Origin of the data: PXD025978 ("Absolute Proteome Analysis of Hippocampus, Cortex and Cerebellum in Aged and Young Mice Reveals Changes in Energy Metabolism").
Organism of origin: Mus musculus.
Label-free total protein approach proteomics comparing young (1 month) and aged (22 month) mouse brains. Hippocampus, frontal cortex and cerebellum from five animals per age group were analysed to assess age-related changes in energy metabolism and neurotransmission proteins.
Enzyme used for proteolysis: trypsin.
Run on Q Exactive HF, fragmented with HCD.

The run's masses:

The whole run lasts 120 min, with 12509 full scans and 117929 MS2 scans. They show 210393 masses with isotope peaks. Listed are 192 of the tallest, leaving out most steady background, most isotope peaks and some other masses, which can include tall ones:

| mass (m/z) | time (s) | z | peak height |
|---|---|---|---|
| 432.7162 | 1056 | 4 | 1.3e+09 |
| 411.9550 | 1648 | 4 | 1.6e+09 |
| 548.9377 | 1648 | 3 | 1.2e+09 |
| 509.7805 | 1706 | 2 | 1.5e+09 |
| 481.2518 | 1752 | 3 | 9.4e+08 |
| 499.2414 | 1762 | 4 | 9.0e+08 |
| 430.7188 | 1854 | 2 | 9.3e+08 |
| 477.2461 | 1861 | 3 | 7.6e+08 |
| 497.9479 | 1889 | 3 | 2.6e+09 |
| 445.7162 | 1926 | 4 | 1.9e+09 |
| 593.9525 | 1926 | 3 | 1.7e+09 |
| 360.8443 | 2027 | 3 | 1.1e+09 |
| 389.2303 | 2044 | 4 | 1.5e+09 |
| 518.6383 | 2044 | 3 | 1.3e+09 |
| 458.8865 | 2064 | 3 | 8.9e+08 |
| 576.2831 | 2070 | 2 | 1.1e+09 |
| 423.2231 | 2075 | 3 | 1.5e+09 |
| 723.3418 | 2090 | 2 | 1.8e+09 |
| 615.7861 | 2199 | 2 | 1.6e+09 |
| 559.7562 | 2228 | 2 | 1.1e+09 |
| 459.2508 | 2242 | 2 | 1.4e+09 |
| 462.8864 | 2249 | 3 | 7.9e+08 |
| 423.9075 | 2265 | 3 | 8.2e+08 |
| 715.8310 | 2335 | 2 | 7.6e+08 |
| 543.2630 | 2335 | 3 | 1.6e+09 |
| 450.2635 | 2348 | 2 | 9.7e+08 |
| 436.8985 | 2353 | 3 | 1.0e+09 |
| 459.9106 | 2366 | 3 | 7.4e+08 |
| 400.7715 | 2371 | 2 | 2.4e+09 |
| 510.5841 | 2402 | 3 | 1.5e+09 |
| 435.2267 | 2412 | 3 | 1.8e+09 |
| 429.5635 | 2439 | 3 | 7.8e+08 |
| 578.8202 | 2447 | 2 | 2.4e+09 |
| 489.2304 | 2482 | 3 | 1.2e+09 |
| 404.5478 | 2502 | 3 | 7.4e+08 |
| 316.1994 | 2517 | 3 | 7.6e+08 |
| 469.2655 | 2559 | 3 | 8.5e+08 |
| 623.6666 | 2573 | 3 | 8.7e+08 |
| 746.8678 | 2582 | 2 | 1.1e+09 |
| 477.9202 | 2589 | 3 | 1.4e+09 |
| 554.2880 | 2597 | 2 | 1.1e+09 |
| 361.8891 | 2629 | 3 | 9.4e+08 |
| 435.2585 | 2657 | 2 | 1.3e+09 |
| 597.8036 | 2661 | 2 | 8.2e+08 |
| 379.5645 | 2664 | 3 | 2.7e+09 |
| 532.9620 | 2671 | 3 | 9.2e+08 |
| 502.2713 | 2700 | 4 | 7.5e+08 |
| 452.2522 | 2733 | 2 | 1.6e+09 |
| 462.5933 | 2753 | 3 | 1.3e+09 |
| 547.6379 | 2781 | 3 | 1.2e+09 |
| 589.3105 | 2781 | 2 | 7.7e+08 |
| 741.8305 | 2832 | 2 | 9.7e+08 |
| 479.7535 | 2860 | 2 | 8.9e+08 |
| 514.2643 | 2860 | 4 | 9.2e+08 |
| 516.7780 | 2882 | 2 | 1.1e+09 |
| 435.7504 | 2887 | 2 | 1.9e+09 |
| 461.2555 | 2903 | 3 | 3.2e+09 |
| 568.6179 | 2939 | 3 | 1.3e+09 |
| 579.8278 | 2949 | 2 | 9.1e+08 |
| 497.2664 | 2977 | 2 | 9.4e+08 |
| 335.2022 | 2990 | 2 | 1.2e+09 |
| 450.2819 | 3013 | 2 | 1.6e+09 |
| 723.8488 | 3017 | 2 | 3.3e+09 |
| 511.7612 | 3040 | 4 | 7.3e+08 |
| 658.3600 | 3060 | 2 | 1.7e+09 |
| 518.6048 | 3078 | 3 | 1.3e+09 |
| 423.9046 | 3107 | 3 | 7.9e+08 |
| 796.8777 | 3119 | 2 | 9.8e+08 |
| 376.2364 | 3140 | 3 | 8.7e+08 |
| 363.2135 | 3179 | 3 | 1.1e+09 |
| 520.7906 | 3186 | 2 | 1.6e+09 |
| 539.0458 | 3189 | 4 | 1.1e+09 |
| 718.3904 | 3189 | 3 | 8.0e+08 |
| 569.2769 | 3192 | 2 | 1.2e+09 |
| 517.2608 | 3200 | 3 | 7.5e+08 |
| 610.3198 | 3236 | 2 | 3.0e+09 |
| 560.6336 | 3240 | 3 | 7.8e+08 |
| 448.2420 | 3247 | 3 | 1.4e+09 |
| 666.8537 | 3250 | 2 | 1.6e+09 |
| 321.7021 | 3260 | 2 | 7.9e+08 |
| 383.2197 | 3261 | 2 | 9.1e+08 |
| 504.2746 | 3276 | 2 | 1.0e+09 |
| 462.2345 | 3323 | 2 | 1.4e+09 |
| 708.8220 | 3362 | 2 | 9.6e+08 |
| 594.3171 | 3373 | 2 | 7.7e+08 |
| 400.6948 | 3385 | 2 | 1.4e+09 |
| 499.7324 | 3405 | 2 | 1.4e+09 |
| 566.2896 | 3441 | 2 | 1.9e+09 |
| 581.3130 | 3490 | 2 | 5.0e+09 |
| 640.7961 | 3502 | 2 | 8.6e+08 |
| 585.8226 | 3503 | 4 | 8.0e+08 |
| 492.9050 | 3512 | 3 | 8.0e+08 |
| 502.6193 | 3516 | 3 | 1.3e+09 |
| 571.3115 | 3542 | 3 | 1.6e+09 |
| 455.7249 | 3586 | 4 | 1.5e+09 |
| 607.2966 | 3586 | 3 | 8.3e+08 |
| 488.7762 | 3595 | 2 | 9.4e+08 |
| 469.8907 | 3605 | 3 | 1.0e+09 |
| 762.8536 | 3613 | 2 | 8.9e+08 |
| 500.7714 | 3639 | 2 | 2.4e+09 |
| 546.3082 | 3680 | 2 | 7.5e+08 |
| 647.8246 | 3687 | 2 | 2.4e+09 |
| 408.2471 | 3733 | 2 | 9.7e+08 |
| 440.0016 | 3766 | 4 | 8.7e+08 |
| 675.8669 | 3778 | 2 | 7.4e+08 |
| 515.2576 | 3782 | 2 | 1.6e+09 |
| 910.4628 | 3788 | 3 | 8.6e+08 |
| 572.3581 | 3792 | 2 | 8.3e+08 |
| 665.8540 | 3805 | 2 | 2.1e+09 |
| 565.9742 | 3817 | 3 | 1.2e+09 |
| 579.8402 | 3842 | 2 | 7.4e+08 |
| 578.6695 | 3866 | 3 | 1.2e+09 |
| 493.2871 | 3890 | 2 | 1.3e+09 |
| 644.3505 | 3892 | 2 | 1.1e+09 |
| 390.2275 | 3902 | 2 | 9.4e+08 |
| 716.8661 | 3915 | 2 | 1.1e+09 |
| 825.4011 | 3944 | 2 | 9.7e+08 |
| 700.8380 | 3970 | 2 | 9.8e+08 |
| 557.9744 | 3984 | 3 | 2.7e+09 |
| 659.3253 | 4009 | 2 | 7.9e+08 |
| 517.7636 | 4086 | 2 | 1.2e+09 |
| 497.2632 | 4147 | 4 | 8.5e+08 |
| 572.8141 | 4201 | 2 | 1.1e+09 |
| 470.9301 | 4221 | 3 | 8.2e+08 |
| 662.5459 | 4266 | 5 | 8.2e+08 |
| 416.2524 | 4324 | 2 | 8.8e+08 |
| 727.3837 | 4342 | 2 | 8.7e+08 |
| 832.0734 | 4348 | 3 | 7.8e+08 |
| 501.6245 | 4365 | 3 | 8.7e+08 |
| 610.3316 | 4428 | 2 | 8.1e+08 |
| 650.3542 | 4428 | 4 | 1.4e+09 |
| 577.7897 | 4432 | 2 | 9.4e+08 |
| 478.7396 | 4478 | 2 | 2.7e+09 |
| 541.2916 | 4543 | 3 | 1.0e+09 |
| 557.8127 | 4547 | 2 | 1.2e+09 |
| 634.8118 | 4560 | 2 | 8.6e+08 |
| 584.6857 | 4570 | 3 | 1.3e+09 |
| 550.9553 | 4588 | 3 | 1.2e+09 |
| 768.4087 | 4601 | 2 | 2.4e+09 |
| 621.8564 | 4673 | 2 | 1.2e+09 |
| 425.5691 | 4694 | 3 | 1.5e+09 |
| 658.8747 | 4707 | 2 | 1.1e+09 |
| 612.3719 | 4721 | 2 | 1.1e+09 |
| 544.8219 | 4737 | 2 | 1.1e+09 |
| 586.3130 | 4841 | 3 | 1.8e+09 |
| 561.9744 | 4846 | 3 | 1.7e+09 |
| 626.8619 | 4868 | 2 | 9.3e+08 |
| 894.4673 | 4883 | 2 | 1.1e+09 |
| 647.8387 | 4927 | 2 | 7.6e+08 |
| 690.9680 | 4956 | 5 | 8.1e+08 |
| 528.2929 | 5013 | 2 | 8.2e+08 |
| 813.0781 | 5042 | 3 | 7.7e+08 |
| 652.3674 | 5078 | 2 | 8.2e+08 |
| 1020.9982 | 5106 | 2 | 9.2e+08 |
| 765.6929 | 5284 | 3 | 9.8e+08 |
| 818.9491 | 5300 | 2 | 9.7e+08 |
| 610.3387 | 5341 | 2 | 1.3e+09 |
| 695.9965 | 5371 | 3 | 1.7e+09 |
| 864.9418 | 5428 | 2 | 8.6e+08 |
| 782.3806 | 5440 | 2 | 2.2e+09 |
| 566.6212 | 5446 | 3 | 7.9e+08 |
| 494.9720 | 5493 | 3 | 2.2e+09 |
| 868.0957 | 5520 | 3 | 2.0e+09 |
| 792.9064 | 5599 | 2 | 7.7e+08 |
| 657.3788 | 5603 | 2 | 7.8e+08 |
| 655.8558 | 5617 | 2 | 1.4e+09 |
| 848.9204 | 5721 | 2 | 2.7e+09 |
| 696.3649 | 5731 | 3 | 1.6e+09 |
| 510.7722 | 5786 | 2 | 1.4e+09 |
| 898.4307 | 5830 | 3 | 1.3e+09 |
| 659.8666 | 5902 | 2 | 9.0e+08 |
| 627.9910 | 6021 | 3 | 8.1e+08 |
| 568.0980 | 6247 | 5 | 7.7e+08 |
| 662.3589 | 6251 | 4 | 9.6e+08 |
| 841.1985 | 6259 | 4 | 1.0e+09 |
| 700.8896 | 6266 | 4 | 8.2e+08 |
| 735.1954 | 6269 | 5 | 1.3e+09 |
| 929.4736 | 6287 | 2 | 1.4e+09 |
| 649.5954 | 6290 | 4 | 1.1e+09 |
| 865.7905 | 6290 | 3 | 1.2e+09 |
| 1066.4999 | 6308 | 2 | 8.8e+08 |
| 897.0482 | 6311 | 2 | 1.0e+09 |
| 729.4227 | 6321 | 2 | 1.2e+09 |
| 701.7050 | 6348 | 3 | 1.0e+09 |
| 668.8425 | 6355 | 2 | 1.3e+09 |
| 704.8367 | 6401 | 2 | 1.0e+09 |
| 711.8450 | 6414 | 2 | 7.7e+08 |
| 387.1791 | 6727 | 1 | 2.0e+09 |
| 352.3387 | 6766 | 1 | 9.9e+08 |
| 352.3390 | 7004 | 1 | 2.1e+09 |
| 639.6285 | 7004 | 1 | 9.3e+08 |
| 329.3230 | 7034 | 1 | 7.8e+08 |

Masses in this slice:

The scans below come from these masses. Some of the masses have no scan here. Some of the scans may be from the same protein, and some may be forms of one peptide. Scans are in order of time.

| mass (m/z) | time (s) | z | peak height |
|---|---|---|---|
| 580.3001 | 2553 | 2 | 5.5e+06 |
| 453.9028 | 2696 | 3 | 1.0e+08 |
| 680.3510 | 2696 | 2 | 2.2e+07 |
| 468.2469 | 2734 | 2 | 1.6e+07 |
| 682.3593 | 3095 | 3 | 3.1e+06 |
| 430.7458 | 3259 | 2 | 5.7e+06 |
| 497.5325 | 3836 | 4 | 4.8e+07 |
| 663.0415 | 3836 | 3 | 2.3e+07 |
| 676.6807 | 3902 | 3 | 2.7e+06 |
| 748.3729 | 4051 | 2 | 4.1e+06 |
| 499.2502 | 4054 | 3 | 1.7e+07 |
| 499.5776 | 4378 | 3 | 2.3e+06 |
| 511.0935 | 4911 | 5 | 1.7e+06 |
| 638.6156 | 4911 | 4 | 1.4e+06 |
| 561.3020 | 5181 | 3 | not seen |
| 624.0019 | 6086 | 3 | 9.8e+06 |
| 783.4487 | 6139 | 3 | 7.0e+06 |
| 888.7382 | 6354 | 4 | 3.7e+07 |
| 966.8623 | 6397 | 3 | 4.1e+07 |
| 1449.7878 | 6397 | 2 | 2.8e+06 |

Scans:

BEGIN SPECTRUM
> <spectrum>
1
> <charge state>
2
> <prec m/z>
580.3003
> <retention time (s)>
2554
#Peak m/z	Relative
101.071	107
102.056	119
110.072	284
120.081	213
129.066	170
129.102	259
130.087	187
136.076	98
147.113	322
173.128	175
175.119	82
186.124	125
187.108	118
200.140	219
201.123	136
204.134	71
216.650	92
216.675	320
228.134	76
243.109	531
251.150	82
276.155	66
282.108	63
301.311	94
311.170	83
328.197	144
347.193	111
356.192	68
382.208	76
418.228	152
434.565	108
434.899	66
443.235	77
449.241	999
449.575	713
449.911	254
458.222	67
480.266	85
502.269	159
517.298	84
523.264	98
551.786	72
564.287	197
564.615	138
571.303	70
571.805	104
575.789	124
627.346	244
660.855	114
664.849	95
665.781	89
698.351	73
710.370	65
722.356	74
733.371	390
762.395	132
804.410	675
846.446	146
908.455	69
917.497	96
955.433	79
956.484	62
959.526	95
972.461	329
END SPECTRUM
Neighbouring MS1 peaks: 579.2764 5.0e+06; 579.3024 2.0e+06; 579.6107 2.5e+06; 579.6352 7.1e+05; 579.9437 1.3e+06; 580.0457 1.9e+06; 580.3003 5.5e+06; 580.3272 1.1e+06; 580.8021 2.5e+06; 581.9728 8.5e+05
Assigned peaks: y8 at 804.41, b3 at 243.11, y7 at 733.37, y1 at 147.11, y1-H2O at 129.10, y1-NH3 at 130.09, b2 at 129.07, y4 at 418.23, a4 at 328.20, immonium E at 102.06, y3 at 347.19, a2 at 101.07, y9 at 917.50, y5 at 517.30, y11²⁺ at 551.79, b4 at 356.19, y2 at 276.16
Possible sequences:
1. GANIASEVAAEK 99%
From: Glycerol-3-phosphate dehydrogenase 1-like protein (Gpd1l, Q3ULJ0)

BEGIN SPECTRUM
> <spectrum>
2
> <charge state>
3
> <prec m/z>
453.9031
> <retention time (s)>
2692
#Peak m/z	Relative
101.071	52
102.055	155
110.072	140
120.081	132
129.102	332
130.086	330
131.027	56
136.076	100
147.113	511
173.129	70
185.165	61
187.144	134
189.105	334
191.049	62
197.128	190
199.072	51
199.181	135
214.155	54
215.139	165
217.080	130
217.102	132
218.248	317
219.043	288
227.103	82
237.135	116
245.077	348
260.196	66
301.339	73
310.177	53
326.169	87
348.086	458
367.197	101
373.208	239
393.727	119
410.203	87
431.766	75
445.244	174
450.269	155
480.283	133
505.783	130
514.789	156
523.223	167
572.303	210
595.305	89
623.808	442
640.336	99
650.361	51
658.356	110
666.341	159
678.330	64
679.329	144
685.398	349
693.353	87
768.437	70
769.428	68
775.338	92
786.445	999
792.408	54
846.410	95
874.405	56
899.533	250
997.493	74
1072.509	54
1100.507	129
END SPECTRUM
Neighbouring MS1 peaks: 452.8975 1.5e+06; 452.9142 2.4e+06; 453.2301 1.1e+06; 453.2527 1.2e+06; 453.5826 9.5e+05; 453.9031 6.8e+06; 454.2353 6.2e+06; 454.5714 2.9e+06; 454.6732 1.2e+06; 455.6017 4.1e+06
Assigned peaks: y7 at 786.45, y1 at 147.11, int. CDE at 348.09, y11²⁺ at 623.81, y6 at 685.40, int. DE at 245.08, a2 at 189.11, y1-H2O at 129.10, y1-NH3 at 130.09, int. CD at 219.04, y8 at 899.53, y3 at 373.21, y10²⁺ at 572.30, int. VP at 197.13, int. IT at 215.14, y9²⁺ at 514.79, y8²⁺ at 450.27, immonium E at 102.06, int. IT-CO at 187.14, b2 at 217.10, int. DE-CO at 217.08, y9-H2O²⁺ at 505.78, y7²⁺ at 393.73, int. VPE at 326.17, int. PE at 227.10, y7-H2O at 768.44, int. CD-CO at 191.05
Possible sequences:
1. ICDEITGRVPEK 99%
From: Glycerol-3-phosphate dehydrogenase 1-like protein (Gpd1l, Q3ULJ0)

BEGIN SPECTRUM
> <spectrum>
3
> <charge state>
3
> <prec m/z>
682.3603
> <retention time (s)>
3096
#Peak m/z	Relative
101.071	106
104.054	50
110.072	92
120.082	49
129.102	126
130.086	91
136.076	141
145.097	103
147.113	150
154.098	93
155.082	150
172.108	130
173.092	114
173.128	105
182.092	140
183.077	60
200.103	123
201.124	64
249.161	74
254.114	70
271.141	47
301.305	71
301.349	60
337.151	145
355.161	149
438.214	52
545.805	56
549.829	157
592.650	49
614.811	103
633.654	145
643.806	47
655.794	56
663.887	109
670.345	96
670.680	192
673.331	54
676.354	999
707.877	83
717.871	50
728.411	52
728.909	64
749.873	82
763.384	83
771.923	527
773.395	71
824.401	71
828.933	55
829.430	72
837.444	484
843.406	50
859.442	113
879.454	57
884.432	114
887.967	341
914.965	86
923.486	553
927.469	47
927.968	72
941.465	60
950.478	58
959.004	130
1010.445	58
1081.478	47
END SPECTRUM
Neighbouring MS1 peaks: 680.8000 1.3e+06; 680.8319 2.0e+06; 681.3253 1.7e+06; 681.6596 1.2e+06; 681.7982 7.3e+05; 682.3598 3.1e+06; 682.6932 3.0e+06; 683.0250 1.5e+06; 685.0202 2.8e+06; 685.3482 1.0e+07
Assigned peaks: precursor-H2O³⁺ at 676.35, y16²⁺ at 923.49, y13²⁺ at 771.92, y14²⁺ at 837.44, y15²⁺ at 887.97, y9²⁺ at 549.83, y1 at 147.11, int. AT-H2O at 155.08, b4-NH3 at 355.16, b2-H2O at 182.09, a2 at 172.11, y17²⁺ at 959.00, y1-H2O at 129.10, b2 at 200.10, int. AT at 173.09, y11²⁺ at 663.89, a1 at 101.07, int. TV-CO at 173.13, int. AT-CO at 145.10, y1-NH3 at 130.09, y16-NH3²⁺ at 914.97, y14-NH3²⁺ isotope at 829.43, b3-NH3 at 254.11, y12²⁺ isotope at 728.91, int. TV at 201.12, b17-NH3²⁺ at 941.47, b2-NH3 at 183.08, y15-NH3²⁺ at 879.45, y14-NH3²⁺ at 828.93, y12²⁺ at 728.41, immonium M at 104.05, b15-NH3²⁺ at 843.41, b3 at 271.14
Possible sequences:
1. QAATMSEVEWRGRTVPVK 99%
From: Signal recognition particle subunit SRP68 (Srp68, Q8BMA6)

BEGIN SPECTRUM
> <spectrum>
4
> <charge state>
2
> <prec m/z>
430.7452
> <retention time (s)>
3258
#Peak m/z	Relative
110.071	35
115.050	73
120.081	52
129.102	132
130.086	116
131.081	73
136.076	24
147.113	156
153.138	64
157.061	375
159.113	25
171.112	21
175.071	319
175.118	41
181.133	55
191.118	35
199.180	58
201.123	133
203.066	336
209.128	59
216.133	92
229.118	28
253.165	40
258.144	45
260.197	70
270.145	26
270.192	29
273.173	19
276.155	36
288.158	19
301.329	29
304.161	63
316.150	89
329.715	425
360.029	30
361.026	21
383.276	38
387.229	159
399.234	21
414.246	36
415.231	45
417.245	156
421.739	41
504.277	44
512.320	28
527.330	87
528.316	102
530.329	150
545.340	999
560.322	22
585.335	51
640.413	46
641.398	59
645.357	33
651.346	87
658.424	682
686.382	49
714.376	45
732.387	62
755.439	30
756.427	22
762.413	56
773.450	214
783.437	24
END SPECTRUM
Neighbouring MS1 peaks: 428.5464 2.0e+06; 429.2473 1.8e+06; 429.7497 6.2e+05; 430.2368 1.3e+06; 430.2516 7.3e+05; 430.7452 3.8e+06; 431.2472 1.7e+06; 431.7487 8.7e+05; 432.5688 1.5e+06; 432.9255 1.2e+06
Assigned peaks: y4 at 545.34, y5 at 658.42, y5²⁺ at 329.72, b2 at 203.07, a2 at 175.07, y6 at 773.45, y6²⁺ at 387.23, y1 at 147.11, int. DI-CO at 201.12, y1-H2O at 129.10, y1-NH3 at 130.09, y4-NH3 at 528.32, b3 at 316.15, y4-H2O at 527.33, y5-NH3 at 641.40, b5 at 585.34, a6 at 686.38, y5-H2O at 640.41, y3-NH3 at 415.23, b6 at 714.38, y2-H2O at 258.14, precursor-H2O²⁺ at 421.74, int. IIR at 383.28, y2 at 276.16, y3-H2O at 414.25, y6-H2O at 755.44, int. IR at 270.19, int. DI at 229.12, int. IIRE at 512.32, y6-NH3 at 756.43, int. IRE at 399.23, y4²⁺ at 273.17, a3 at 288.16
Possible sequences:
1. SDIIREK 95%
From: Glycerol-3-phosphate dehydrogenase 1-like protein (Gpd1l, Q3ULJ0)

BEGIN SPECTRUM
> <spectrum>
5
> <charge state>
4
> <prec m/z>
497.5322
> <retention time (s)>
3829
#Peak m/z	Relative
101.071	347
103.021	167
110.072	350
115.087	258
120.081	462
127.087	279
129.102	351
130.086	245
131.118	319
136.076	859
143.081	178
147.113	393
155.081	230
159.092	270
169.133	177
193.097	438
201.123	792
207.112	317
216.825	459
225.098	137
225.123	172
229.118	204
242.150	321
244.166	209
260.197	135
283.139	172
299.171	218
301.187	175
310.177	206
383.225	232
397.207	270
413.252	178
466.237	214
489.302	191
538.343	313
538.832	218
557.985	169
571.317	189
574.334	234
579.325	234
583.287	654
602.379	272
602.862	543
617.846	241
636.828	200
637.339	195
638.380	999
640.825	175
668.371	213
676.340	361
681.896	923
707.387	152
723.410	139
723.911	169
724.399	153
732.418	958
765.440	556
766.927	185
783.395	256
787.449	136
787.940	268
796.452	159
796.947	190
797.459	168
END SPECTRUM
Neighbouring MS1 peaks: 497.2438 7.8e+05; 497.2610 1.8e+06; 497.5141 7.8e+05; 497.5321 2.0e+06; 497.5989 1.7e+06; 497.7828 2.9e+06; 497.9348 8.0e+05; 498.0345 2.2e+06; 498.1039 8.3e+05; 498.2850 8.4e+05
Assigned peaks: y10²⁺ at 638.38, y12²⁺ at 732.42, y11²⁺ at 681.90, immonium Y at 136.08, y9²⁺ at 602.86, y1 at 147.11, y1-H2O at 129.10, immonium Q at 101.07, b2 at 242.15, y8²⁺ at 538.34, y13-NH3²⁺ at 787.94, b8 at 783.40, y1-NH3 at 130.09, b3 at 299.17, y13²⁺ isotope at 796.95, int. QGP at 283.14, b2-NH3 at 225.12, y12-NH3²⁺ at 723.91, y13²⁺ at 796.45, y12-H2O²⁺ at 723.41, y13-H2O²⁺ at 787.45
Possible sequences:
1. LQGPQTSAEVYRILRQK 99%
From: Glycerol-3-phosphate dehydrogenase 1-like protein (Gpd1l, Q3ULJ0)

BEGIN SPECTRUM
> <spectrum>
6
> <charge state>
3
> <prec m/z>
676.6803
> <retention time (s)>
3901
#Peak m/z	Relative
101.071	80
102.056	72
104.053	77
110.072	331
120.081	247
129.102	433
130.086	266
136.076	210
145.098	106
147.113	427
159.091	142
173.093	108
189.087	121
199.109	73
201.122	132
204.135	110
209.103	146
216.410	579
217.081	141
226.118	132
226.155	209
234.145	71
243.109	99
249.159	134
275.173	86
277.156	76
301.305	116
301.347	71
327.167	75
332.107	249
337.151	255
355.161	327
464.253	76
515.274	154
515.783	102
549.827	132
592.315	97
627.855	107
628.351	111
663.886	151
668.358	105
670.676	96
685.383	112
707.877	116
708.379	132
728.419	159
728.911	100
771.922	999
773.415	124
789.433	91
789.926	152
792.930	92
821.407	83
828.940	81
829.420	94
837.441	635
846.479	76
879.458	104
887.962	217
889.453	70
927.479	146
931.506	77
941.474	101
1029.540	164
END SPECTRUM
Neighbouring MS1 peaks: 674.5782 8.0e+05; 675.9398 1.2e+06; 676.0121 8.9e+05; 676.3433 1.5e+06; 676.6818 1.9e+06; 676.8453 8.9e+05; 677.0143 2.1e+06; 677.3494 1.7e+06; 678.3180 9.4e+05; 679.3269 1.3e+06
Relative to scan 3, this peptide measures about 17.04 Da lighter. The peaks in common include scan 3's y1, y9²⁺, y11²⁺, y13²⁺, y14²⁺ and y15²⁺.
Assigned peaks: y13²⁺ at 771.92, y14²⁺ at 837.44, y1-H2O at 129.10, y1 at 147.11, b4 at 355.16, y1-NH3 at 130.09, b4-H2O at 337.15, y15²⁺ at 887.96, y11²⁺ at 663.89, immonium W at 159.09, a3 at 226.12, y9²⁺ at 549.83, y15-NH3²⁺ at 879.46, b17²⁺ at 941.47, y15³⁺ at 592.32, precursor-H2O³⁺ at 670.68, immonium Q at 101.07, immonium M at 104.05, a4 at 327.17, immonium E at 102.06
Possible sequences:
1. (pyro)-QAATMSEVEWRGRTVPVK 90%
From: Signal recognition particle subunit SRP68 (Srp68, Q8BMA6)

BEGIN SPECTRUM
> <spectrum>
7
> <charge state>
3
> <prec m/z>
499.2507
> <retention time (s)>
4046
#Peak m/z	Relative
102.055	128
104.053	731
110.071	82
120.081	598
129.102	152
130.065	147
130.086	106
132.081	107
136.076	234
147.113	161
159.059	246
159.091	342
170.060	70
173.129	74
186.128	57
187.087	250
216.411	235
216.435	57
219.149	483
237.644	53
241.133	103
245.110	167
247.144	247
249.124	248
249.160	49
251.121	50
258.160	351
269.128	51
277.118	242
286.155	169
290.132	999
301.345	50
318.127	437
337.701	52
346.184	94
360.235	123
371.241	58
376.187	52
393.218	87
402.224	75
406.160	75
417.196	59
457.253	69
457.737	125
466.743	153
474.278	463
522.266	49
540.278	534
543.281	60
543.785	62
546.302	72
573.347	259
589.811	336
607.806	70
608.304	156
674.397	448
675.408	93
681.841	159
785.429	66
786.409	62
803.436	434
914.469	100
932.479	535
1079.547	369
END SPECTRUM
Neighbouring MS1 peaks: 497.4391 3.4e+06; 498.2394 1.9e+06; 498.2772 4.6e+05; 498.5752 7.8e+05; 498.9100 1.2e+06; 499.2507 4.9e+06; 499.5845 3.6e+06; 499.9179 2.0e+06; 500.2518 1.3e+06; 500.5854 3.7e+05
Assigned peaks: a2 at 290.13, immonium M at 104.05, immonium F at 120.08, y8 at 932.48, y9²⁺ at 540.28, int. VF-CO at 219.15, y4 at 474.28, y6 at 674.40, b2 at 318.13, y7 at 803.44, y9 at 1079.55, int. WV-CO at 258.16, immonium W at 159.09, y10²⁺ at 589.81, y5 at 573.35, int. FE-CO at 249.12, int. VF at 247.14, int. FE at 277.12, int. WV at 286.16, y1 at 147.11, y8²⁺ at 466.74, y1-H2O at 129.10, immonium E at 102.06, y8-H2O²⁺ at 457.74, y3 at 360.24, y1-NH3 at 130.09, y8-H2O at 914.47, y7-H2O²⁺ at 393.22, y7²⁺ at 402.22, int. FEE at 406.16, y4-NH3 at 457.25, y7-H2O at 785.43, y7-NH3 at 786.41, b3 at 417.20, y4²⁺ at 237.64, y6²⁺ at 337.70, int. VFE at 376.19
Possible sequences:
1. MWVFEETVNGRK 99%
From: Glycerol-3-phosphate dehydrogenase 1-like protein (Gpd1l, Q3ULJ0)

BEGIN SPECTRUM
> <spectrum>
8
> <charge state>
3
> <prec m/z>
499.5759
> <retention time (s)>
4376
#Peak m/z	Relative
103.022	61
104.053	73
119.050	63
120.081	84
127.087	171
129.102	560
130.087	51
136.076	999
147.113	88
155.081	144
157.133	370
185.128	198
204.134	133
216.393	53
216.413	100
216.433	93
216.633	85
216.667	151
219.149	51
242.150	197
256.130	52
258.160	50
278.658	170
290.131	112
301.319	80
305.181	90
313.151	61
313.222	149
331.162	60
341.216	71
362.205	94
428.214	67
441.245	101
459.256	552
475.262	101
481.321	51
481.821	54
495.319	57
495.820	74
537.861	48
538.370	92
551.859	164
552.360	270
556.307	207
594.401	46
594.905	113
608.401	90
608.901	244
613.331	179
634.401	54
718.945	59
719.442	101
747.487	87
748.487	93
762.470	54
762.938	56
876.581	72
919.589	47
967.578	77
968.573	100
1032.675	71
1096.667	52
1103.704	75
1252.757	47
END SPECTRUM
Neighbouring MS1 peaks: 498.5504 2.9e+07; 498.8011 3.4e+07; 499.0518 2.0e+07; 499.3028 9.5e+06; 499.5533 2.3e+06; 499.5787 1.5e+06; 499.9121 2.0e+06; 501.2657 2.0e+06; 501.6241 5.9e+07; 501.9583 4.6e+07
Assigned peaks: y1-H2O at 129.10, a2 at 290.13, y4 at 475.26, y1 at 147.11, immonium F at 120.08, immonium M at 104.05, y1-NH3 at 130.09
Possible sequences:
1. MWVFEETVNGR(cit)K 10%
2. MWVFEETVN(deam)GRK 10%
3. YWM(ox)SWARQAPGK 5%
From: Glycerol-3-phosphate dehydrogenase 1-like protein (Gpd1l, Q3ULJ0), if the peptide is right

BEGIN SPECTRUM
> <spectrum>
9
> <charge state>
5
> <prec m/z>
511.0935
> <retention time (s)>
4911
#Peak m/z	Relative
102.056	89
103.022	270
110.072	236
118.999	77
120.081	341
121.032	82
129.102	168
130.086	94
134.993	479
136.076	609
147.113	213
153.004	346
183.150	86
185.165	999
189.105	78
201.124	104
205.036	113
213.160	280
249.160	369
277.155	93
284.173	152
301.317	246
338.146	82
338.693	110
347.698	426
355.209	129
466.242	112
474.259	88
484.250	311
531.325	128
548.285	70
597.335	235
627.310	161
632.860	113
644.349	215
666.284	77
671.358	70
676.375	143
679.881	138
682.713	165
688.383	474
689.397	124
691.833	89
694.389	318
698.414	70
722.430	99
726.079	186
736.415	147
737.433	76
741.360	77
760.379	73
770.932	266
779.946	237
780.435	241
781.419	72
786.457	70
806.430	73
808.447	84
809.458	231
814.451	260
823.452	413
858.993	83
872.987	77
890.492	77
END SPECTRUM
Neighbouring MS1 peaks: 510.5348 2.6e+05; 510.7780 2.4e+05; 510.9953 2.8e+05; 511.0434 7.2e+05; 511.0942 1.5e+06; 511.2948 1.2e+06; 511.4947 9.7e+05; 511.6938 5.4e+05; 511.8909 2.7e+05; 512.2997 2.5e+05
Assigned peaks: a2 at 185.17, immonium Y at 136.08, y19³⁺ at 688.38, y6²⁺ at 347.70, int. YI-CO at 249.16, y6 at 694.39, y4 at 484.25, b2 at 213.16, y21³⁺ at 780.44, immonium H at 110.07, y5 at 597.34, y1 at 147.11, y20³⁺ at 726.08, y1-H2O at 129.10, y2 at 284.17, y3 at 355.21, y4-H2O at 466.24, y6-H2O²⁺ at 338.69, int. IS at 201.12, y1-NH3 at 130.09, int. YI at 277.16, immonium E at 102.06, int. EAH at 338.15, y7 at 781.42, int. PLEAH at 548.29
Possible sequences:
1. LVYILNRDAAARLTISSPLEAHK 99%
From: Splicing factor 3B subunit 3 (Sf3b3, Q921M3)

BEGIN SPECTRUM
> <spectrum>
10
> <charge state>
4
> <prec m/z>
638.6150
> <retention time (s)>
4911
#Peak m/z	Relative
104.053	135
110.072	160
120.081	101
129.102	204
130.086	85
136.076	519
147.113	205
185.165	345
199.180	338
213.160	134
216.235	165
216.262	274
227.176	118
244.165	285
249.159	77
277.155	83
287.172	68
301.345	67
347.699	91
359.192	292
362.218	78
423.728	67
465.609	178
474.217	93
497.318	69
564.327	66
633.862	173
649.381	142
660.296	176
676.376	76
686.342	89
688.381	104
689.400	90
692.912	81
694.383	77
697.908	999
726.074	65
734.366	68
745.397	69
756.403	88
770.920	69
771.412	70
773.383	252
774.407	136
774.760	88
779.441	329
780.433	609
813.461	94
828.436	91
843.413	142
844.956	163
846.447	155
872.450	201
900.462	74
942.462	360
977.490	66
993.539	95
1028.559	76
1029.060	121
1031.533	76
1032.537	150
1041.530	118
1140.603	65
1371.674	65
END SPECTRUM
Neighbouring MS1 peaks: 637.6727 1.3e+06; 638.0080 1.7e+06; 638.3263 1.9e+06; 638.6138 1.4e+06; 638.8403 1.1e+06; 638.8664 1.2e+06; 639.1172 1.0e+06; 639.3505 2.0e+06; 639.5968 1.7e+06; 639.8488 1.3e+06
Same neutral mass as scan 9, in a different charge state and at about the same time. Shared peaks include scan 9's b2, y1, y6, y6²⁺, y19³⁺, y20³⁺ and y21³⁺.
Assigned peaks: y21³⁺ at 780.43, immonium Y at 136.08, a2 at 185.17, y1 at 147.11, y1-H2O at 129.10, immonium H at 110.07, b2 at 213.16, y19³⁺ at 688.38, y22³⁺ at 813.46, y6²⁺ at 347.70, y1-NH3 at 130.09, y6 at 694.38, y12²⁺ at 676.38, int. ILNR at 497.32, y20³⁺ at 726.07
Possible sequences:
1. LVYILNRDAAARLTISSPLEAHK 90%
From: Splicing factor 3B subunit 3 (Sf3b3, Q921M3)

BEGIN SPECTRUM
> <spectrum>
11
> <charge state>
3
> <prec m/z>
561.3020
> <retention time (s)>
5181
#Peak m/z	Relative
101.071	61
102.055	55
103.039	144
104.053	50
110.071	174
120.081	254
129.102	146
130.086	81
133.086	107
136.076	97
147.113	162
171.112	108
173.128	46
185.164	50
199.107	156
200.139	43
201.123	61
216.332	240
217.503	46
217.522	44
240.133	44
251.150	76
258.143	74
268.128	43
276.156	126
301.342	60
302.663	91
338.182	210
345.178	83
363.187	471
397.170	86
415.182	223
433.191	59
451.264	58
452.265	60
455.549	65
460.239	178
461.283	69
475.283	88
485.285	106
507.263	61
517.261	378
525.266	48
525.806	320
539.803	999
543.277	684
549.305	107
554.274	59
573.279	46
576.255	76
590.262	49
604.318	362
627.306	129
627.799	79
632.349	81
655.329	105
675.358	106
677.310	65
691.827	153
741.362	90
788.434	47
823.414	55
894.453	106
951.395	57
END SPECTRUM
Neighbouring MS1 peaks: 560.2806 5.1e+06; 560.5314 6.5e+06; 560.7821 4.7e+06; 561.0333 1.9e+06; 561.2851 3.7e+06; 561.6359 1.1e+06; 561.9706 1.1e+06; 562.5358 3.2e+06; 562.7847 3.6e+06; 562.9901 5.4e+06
Assigned peaks: y5 at 604.32, immonium F at 120.08, y6²⁺ at 338.18, b2 at 199.11, a2 at 171.11, b9 at 894.45, y6 at 675.36, b6 at 655.33, y5²⁺ at 302.66, y4 at 507.26, immonium Q at 101.07, b8 at 823.41, immonium E at 102.06, y7 at 788.43
Possible sequences:
1. TPVEEVPAAIAPFQGR 90%
From: Splicing factor 3B subunit 3 (Sf3b3, Q921M3)

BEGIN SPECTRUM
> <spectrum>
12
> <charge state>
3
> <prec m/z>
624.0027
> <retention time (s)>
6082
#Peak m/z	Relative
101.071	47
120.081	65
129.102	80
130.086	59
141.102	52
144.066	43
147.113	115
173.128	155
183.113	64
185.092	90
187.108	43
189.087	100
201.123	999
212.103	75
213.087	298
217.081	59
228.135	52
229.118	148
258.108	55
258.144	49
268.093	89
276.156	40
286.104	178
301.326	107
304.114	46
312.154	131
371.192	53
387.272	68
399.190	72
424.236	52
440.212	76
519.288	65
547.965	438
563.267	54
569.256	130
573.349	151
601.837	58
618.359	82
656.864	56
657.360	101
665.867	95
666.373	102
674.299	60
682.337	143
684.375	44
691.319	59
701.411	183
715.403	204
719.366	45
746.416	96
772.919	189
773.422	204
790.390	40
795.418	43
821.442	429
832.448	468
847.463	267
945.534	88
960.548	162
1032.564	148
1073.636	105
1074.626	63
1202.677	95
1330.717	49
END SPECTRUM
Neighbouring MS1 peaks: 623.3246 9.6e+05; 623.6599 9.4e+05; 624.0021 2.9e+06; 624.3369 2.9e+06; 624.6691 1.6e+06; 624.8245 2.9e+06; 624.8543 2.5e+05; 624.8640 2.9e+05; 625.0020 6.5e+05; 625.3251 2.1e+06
Assigned peaks: a2 at 201.12, y14³⁺ at 547.97, y14²⁺ at 821.44, int. PD at 213.09, y7 at 847.46, y13²⁺ isotope at 773.42, y12²⁺ at 715.40, y13²⁺ at 772.92, y8 at 960.55, b2 at 229.12, int. PDVQEL at 682.34, int. PDV at 312.15, int. PDVQE at 569.26, y1 at 147.11, y9 at 1073.64, y11²⁺ isotope at 666.37, y11-NH3²⁺ at 657.36, y6 at 746.42, y10 at 1202.68, y11²⁺ at 665.87, int. PD-CO at 185.09, y5 at 618.36, y1-H2O at 129.10, int. PDVQ at 440.21, y4 at 519.29, y1-NH3 at 130.09, y10²⁺ at 601.84, y11-H2O²⁺ at 656.86, int. QE at 258.11, int. QEL at 371.19, int. VQ at 228.14, y7²⁺ at 424.24, y2-H2O at 258.14, immonium Q at 101.07, y2 at 276.16
Possible sequences:
1. DLPDVQELITQVRSEK 99%
From: Signal recognition particle subunit SRP68 (Srp68, Q8BMA6)
Looks chimeric with: DTSIMQWRVI (2+), giving b2 at 217.08, b3 at 304.11, y3 at 387.27, y4 at 573.35, y5 at 701.41, y6 at 832.45, y7 at 945.53, y8 at 1032.56

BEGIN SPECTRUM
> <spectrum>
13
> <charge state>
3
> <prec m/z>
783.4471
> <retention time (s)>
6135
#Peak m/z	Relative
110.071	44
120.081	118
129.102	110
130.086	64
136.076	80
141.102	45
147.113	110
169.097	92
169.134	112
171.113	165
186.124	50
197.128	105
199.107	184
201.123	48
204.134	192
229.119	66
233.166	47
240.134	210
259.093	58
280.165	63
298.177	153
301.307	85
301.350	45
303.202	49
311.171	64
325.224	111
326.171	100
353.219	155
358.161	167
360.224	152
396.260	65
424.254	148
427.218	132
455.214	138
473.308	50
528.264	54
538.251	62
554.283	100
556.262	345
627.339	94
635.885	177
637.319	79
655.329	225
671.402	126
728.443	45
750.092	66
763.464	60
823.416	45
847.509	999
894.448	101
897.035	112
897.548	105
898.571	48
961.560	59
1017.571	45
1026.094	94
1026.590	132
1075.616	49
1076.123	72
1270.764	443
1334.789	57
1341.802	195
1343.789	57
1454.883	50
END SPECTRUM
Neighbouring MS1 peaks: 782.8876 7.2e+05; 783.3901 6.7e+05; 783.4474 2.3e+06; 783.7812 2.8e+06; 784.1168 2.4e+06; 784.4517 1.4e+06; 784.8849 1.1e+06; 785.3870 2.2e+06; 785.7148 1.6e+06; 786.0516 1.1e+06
Relative to scan 11, the neutral mass is about 666.44 Da heavier. Recurring here: that scan's b2, b6, b8 and b9. Shifted by that mass, divided by the ion's charge: scan 11's y5 to 1270.76 (y12 here), y5²⁺ to 635.89 (y12²⁺ here), y6 to 1341.80 (y13 here), y6²⁺ to 671.40 (y13²⁺ here), y7 to 1454.88 (y14 here).
Assigned peaks: y17²⁺ at 847.51, y12 at 1270.76, b5 at 556.26, b6 at 655.33, int. PAA at 240.13, y13 at 1341.80, y2 at 204.13, b2 at 199.11, y12²⁺ at 635.89, int. VEE at 358.16, a2 at 171.11, int. PAAI at 353.22, b3 at 298.18, y4 at 360.22, int. PAAIA at 424.25, int. PVEE at 455.21, b4 at 427.22, y20²⁺ isotope at 1026.59, y13²⁺ at 671.40, immonium F at 120.08, int. PV-CO at 169.13, y18²⁺ at 897.04, y1 at 147.11, y1-H2O at 129.10, int. PV at 197.13, b9 at 894.45, int. PVEEV at 554.28, int. PVE at 326.17, a6 at 627.34, y20²⁺ at 1026.09, int. PA at 169.10, b6-H2O at 637.32, y21²⁺ isotope at 1076.12, int. VE at 229.12, y1-NH3 at 130.09, b3-H2O at 280.17, b5-H2O at 538.25, y15²⁺ at 763.46, y19²⁺ at 961.56, int. EE at 259.09, a5 at 528.26, y14 at 1454.88, y5 at 473.31, y2-H2O at 186.12, y3 at 303.20, y21²⁺ at 1075.62, int. VE-CO at 201.12, int. PA-CO at 141.10, y20-NH3²⁺ at 1017.57, b8 at 823.42
Possible sequences:
1. TPVEEVPAAIAPFQGRVLIGVGK 99%
From: Splicing factor 3B subunit 3 (Sf3b3, Q921M3)

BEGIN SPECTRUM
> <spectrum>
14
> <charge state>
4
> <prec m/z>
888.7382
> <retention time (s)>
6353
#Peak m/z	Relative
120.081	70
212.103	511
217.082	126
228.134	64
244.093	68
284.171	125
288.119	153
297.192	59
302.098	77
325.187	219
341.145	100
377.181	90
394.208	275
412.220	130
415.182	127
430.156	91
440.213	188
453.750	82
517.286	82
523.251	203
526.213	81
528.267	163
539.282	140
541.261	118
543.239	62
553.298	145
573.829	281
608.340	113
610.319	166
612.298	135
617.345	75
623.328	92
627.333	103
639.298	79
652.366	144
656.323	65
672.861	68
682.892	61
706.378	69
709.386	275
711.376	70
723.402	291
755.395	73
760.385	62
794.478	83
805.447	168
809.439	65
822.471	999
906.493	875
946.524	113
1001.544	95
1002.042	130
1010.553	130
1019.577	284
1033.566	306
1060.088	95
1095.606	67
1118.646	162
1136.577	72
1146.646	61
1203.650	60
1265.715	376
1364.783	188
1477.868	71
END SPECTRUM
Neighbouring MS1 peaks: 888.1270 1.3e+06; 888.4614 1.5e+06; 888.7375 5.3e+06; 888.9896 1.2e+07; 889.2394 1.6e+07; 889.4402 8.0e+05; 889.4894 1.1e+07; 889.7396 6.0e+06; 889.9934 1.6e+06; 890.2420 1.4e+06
Assigned peaks: b8 at 822.47, y7 at 906.49, int. PN at 212.10, y10 at 1265.72, b10 at 1033.57, b7 at 723.40, y8 at 1019.58, int. PNL at 325.19, y11 at 1364.78, int. PENV at 440.21, b8-NH3 at 805.45, int. PENVVA at 610.32, y9 at 1118.65, int. SEA at 288.12, b5 at 553.30, b6 at 652.37, int. PENVV at 539.28, int. PNLSEA at 612.30, int. PNLS at 412.22, y17-NH3²⁺ at 1002.04, y17²⁺ at 1010.55, int. DADL at 415.18, int. SE at 217.08, y2 at 284.17, int. PNLSE at 541.26, y16²⁺ at 946.52, int. PEN at 341.15, y18²⁺ at 1060.09, y17-H2O²⁺ at 1001.54, int. PHQFI at 623.33, int. QDAD at 430.16, a8 at 794.48, y7²⁺ at 453.75, int. DAD at 302.10, y12 at 1477.87, immonium F at 120.08, b7-NH3 at 706.38, int. EN at 244.09, y19²⁺ at 1095.61, y6 at 809.44, int. NL at 228.13, int. PHQFIH at 760.39, b11 at 1146.65, y11²⁺ at 682.89, y21²⁺ at 1203.65
Possible sequences:
1. LPENVVAVPNLSEAVQDADLLVFVIPHQFIHK 98%
From: Glycerol-3-phosphate dehydrogenase 1-like protein (Gpd1l, Q3ULJ0)

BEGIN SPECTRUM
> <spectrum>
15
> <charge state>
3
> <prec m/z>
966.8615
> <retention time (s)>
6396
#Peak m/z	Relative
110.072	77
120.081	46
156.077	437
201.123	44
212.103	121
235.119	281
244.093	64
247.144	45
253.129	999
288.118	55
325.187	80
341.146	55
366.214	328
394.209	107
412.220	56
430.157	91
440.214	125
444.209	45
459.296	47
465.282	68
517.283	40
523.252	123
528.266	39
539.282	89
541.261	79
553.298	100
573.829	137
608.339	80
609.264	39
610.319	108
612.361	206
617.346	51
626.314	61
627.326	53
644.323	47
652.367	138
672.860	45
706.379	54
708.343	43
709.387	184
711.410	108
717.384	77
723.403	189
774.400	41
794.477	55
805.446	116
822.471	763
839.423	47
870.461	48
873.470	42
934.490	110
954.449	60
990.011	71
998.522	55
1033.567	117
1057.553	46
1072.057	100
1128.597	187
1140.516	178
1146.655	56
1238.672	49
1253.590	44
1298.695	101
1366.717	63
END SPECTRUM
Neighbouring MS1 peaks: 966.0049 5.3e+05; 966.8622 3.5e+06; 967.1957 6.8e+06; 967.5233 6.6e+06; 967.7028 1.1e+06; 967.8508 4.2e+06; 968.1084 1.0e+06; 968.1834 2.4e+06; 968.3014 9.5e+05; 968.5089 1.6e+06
Against scan 14, this peptide measures about 653.36 Da lighter. Recurring here: scan 14's b5, b6, b7, b8, b10 and b11. Shifted by that mass: scan 14's y6 to 156.08 (y1 here), y7 to 253.13 (y2 here), y8 to 366.21 (y3 here), y9 to 465.28 (y4 here).
Assigned peaks: y2 at 253.13, b8 at 822.47, y1 at 156.08, y3 at 366.21, y2-H2O at 235.12, b7 at 723.40, b6 at 652.37, int. PENV at 440.21, int. PN at 212.10, b10 at 1033.57, b8-NH3 at 805.45, int. PENVVA at 610.32, b5 at 553.30, int. QDAD at 430.16, int. PENVV at 539.28, int. PNL at 325.19, int. PNLSE at 541.26, immonium H at 110.07, y4 at 465.28, int. EN at 244.09, int. PNLS at 412.22, b11 at 1146.66, int. SEA at 288.12, int. PEN at 341.15, a8 at 794.48, b7-NH3 at 706.38, y11 at 1238.67, int. LVFV at 459.30, immonium F at 120.08, int. NLSE at 444.21, int. VF at 247.14, int. LS at 201.12
Possible sequences:
1. LPENVVAVPNLSEAVQDADLLVFVIPH 99%
From: Glycerol-3-phosphate dehydrogenase 1-like protein (Gpd1l, Q3ULJ0)

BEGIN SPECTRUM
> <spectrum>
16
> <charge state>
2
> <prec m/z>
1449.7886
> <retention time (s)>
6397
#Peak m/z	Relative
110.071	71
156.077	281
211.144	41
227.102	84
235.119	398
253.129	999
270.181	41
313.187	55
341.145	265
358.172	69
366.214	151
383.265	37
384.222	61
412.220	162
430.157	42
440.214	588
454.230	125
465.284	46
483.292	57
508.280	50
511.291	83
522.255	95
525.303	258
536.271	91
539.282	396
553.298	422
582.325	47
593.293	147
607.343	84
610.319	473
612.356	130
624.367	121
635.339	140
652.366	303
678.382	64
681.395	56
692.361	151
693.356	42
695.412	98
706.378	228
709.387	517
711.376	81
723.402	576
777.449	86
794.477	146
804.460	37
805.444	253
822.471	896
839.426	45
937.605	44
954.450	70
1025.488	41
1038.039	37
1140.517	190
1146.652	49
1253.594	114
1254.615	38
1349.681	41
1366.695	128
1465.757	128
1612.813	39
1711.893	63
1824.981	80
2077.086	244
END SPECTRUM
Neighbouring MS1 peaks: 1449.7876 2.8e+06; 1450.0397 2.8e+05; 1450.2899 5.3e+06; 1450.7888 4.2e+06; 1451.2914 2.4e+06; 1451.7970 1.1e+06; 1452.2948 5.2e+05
Same neutral mass as scan 15, at another charge and at about the same time. The peaks in common include that scan's b6, b7, b8, b11, y1, y2, y3 and y4.
Assigned peaks: y2 at 253.13, b8 at 822.47, int. PENV at 440.21, b7 at 723.40, int. PENVVA at 610.32, b5 at 553.30, y2-H2O at 235.12, int. PENVV at 539.28, b6 at 652.37, y1 at 156.08, int. PEN at 341.15, a5 at 525.30, b8-NH3 at 805.44, y19 at 2077.09, b7-NH3 at 706.38, int. PNLS at 412.22, y3 at 366.21, a8 at 794.48, b6-NH3 at 635.34, y5 at 612.36, b4 at 454.23, a6 at 624.37, a7 at 695.41, b5-NH3 at 536.27, int. PE at 227.10, immonium H at 110.07, int. NVVA at 384.22, int. NVV at 313.19, b11 at 1146.65, y4 at 465.28, int. QDAD at 430.16, int. VVA at 270.18, b2 at 211.14, b8-H2O at 804.46
Possible sequences:
1. LPENVVAVPNLSEAVQDADLLVFVIPH 99%
From: Glycerol-3-phosphate dehydrogenase 1-like protein (Gpd1l, Q3ULJ0)

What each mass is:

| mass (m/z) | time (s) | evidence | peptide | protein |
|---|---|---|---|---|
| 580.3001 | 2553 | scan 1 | GANIASEVAAEK | Gpd1l |
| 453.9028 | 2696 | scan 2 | ICDEITGRVPEK | Gpd1l |
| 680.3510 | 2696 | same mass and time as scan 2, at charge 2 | ICDEITGRVPEK | Gpd1l |
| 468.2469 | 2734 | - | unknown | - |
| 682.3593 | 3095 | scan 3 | QAATMSEVEWRGRTVPVK | Srp68 |
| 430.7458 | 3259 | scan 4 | SDIIREK | Gpd1l |
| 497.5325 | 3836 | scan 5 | LQGPQTSAEVYRILRQK | Gpd1l |
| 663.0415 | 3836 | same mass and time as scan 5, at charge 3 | LQGPQTSAEVYRILRQK | Gpd1l |
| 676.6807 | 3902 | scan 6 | (pyro)-QAATMSEVEWRGRTVPVK | Srp68 |
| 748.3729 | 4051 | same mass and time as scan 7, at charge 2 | MWVFEETVNGRK | Gpd1l |
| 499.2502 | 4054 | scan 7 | MWVFEETVNGRK | Gpd1l |
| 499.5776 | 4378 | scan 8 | MWVFEETVNGR(cit)K (only a guess) | Gpd1l, if the peptide is right |
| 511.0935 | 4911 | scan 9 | LVYILNRDAAARLTISSPLEAHK | Sf3b3 |
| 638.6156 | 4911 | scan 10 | LVYILNRDAAARLTISSPLEAHK | Sf3b3 |
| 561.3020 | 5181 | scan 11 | TPVEEVPAAIAPFQGR | Sf3b3 |
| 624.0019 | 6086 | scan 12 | DLPDVQELITQVRSEK | Srp68 |
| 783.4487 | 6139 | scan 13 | TPVEEVPAAIAPFQGRVLIGVGK | Sf3b3 |
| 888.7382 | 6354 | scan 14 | LPENVVAVPNLSEAVQDADLLVFVIPHQFIHK | Gpd1l |
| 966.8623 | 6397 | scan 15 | LPENVVAVPNLSEAVQDADLLVFVIPH | Gpd1l |
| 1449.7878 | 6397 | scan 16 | LPENVVAVPNLSEAVQDADLLVFVIPH | Gpd1l |

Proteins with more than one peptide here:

- Scans 1, 2, 4, 5, 7, 14, 15 and 16: 7 peptides of Glycerol-3-phosphate dehydrogenase 1-like protein (Gpd1l, Q3ULJ0). These scans cover residues 40-51, 71-114, 135-141, 151-162 and 299-315 of its 351 residues. Scan 8 may belong here too.
- Scans 3, 6 and 12: 2 peptides of Signal recognition particle subunit SRP68 (Srp68, Q8BMA6). These scans cover residues 288-305 and 508-523 of its 625 residues.
- Scans 9, 10, 11 and 13: 3 peptides of Splicing factor 3B subunit 3 (Sf3b3, Q921M3). These scans cover residues 140-162 and 943-965 of its 1217 residues.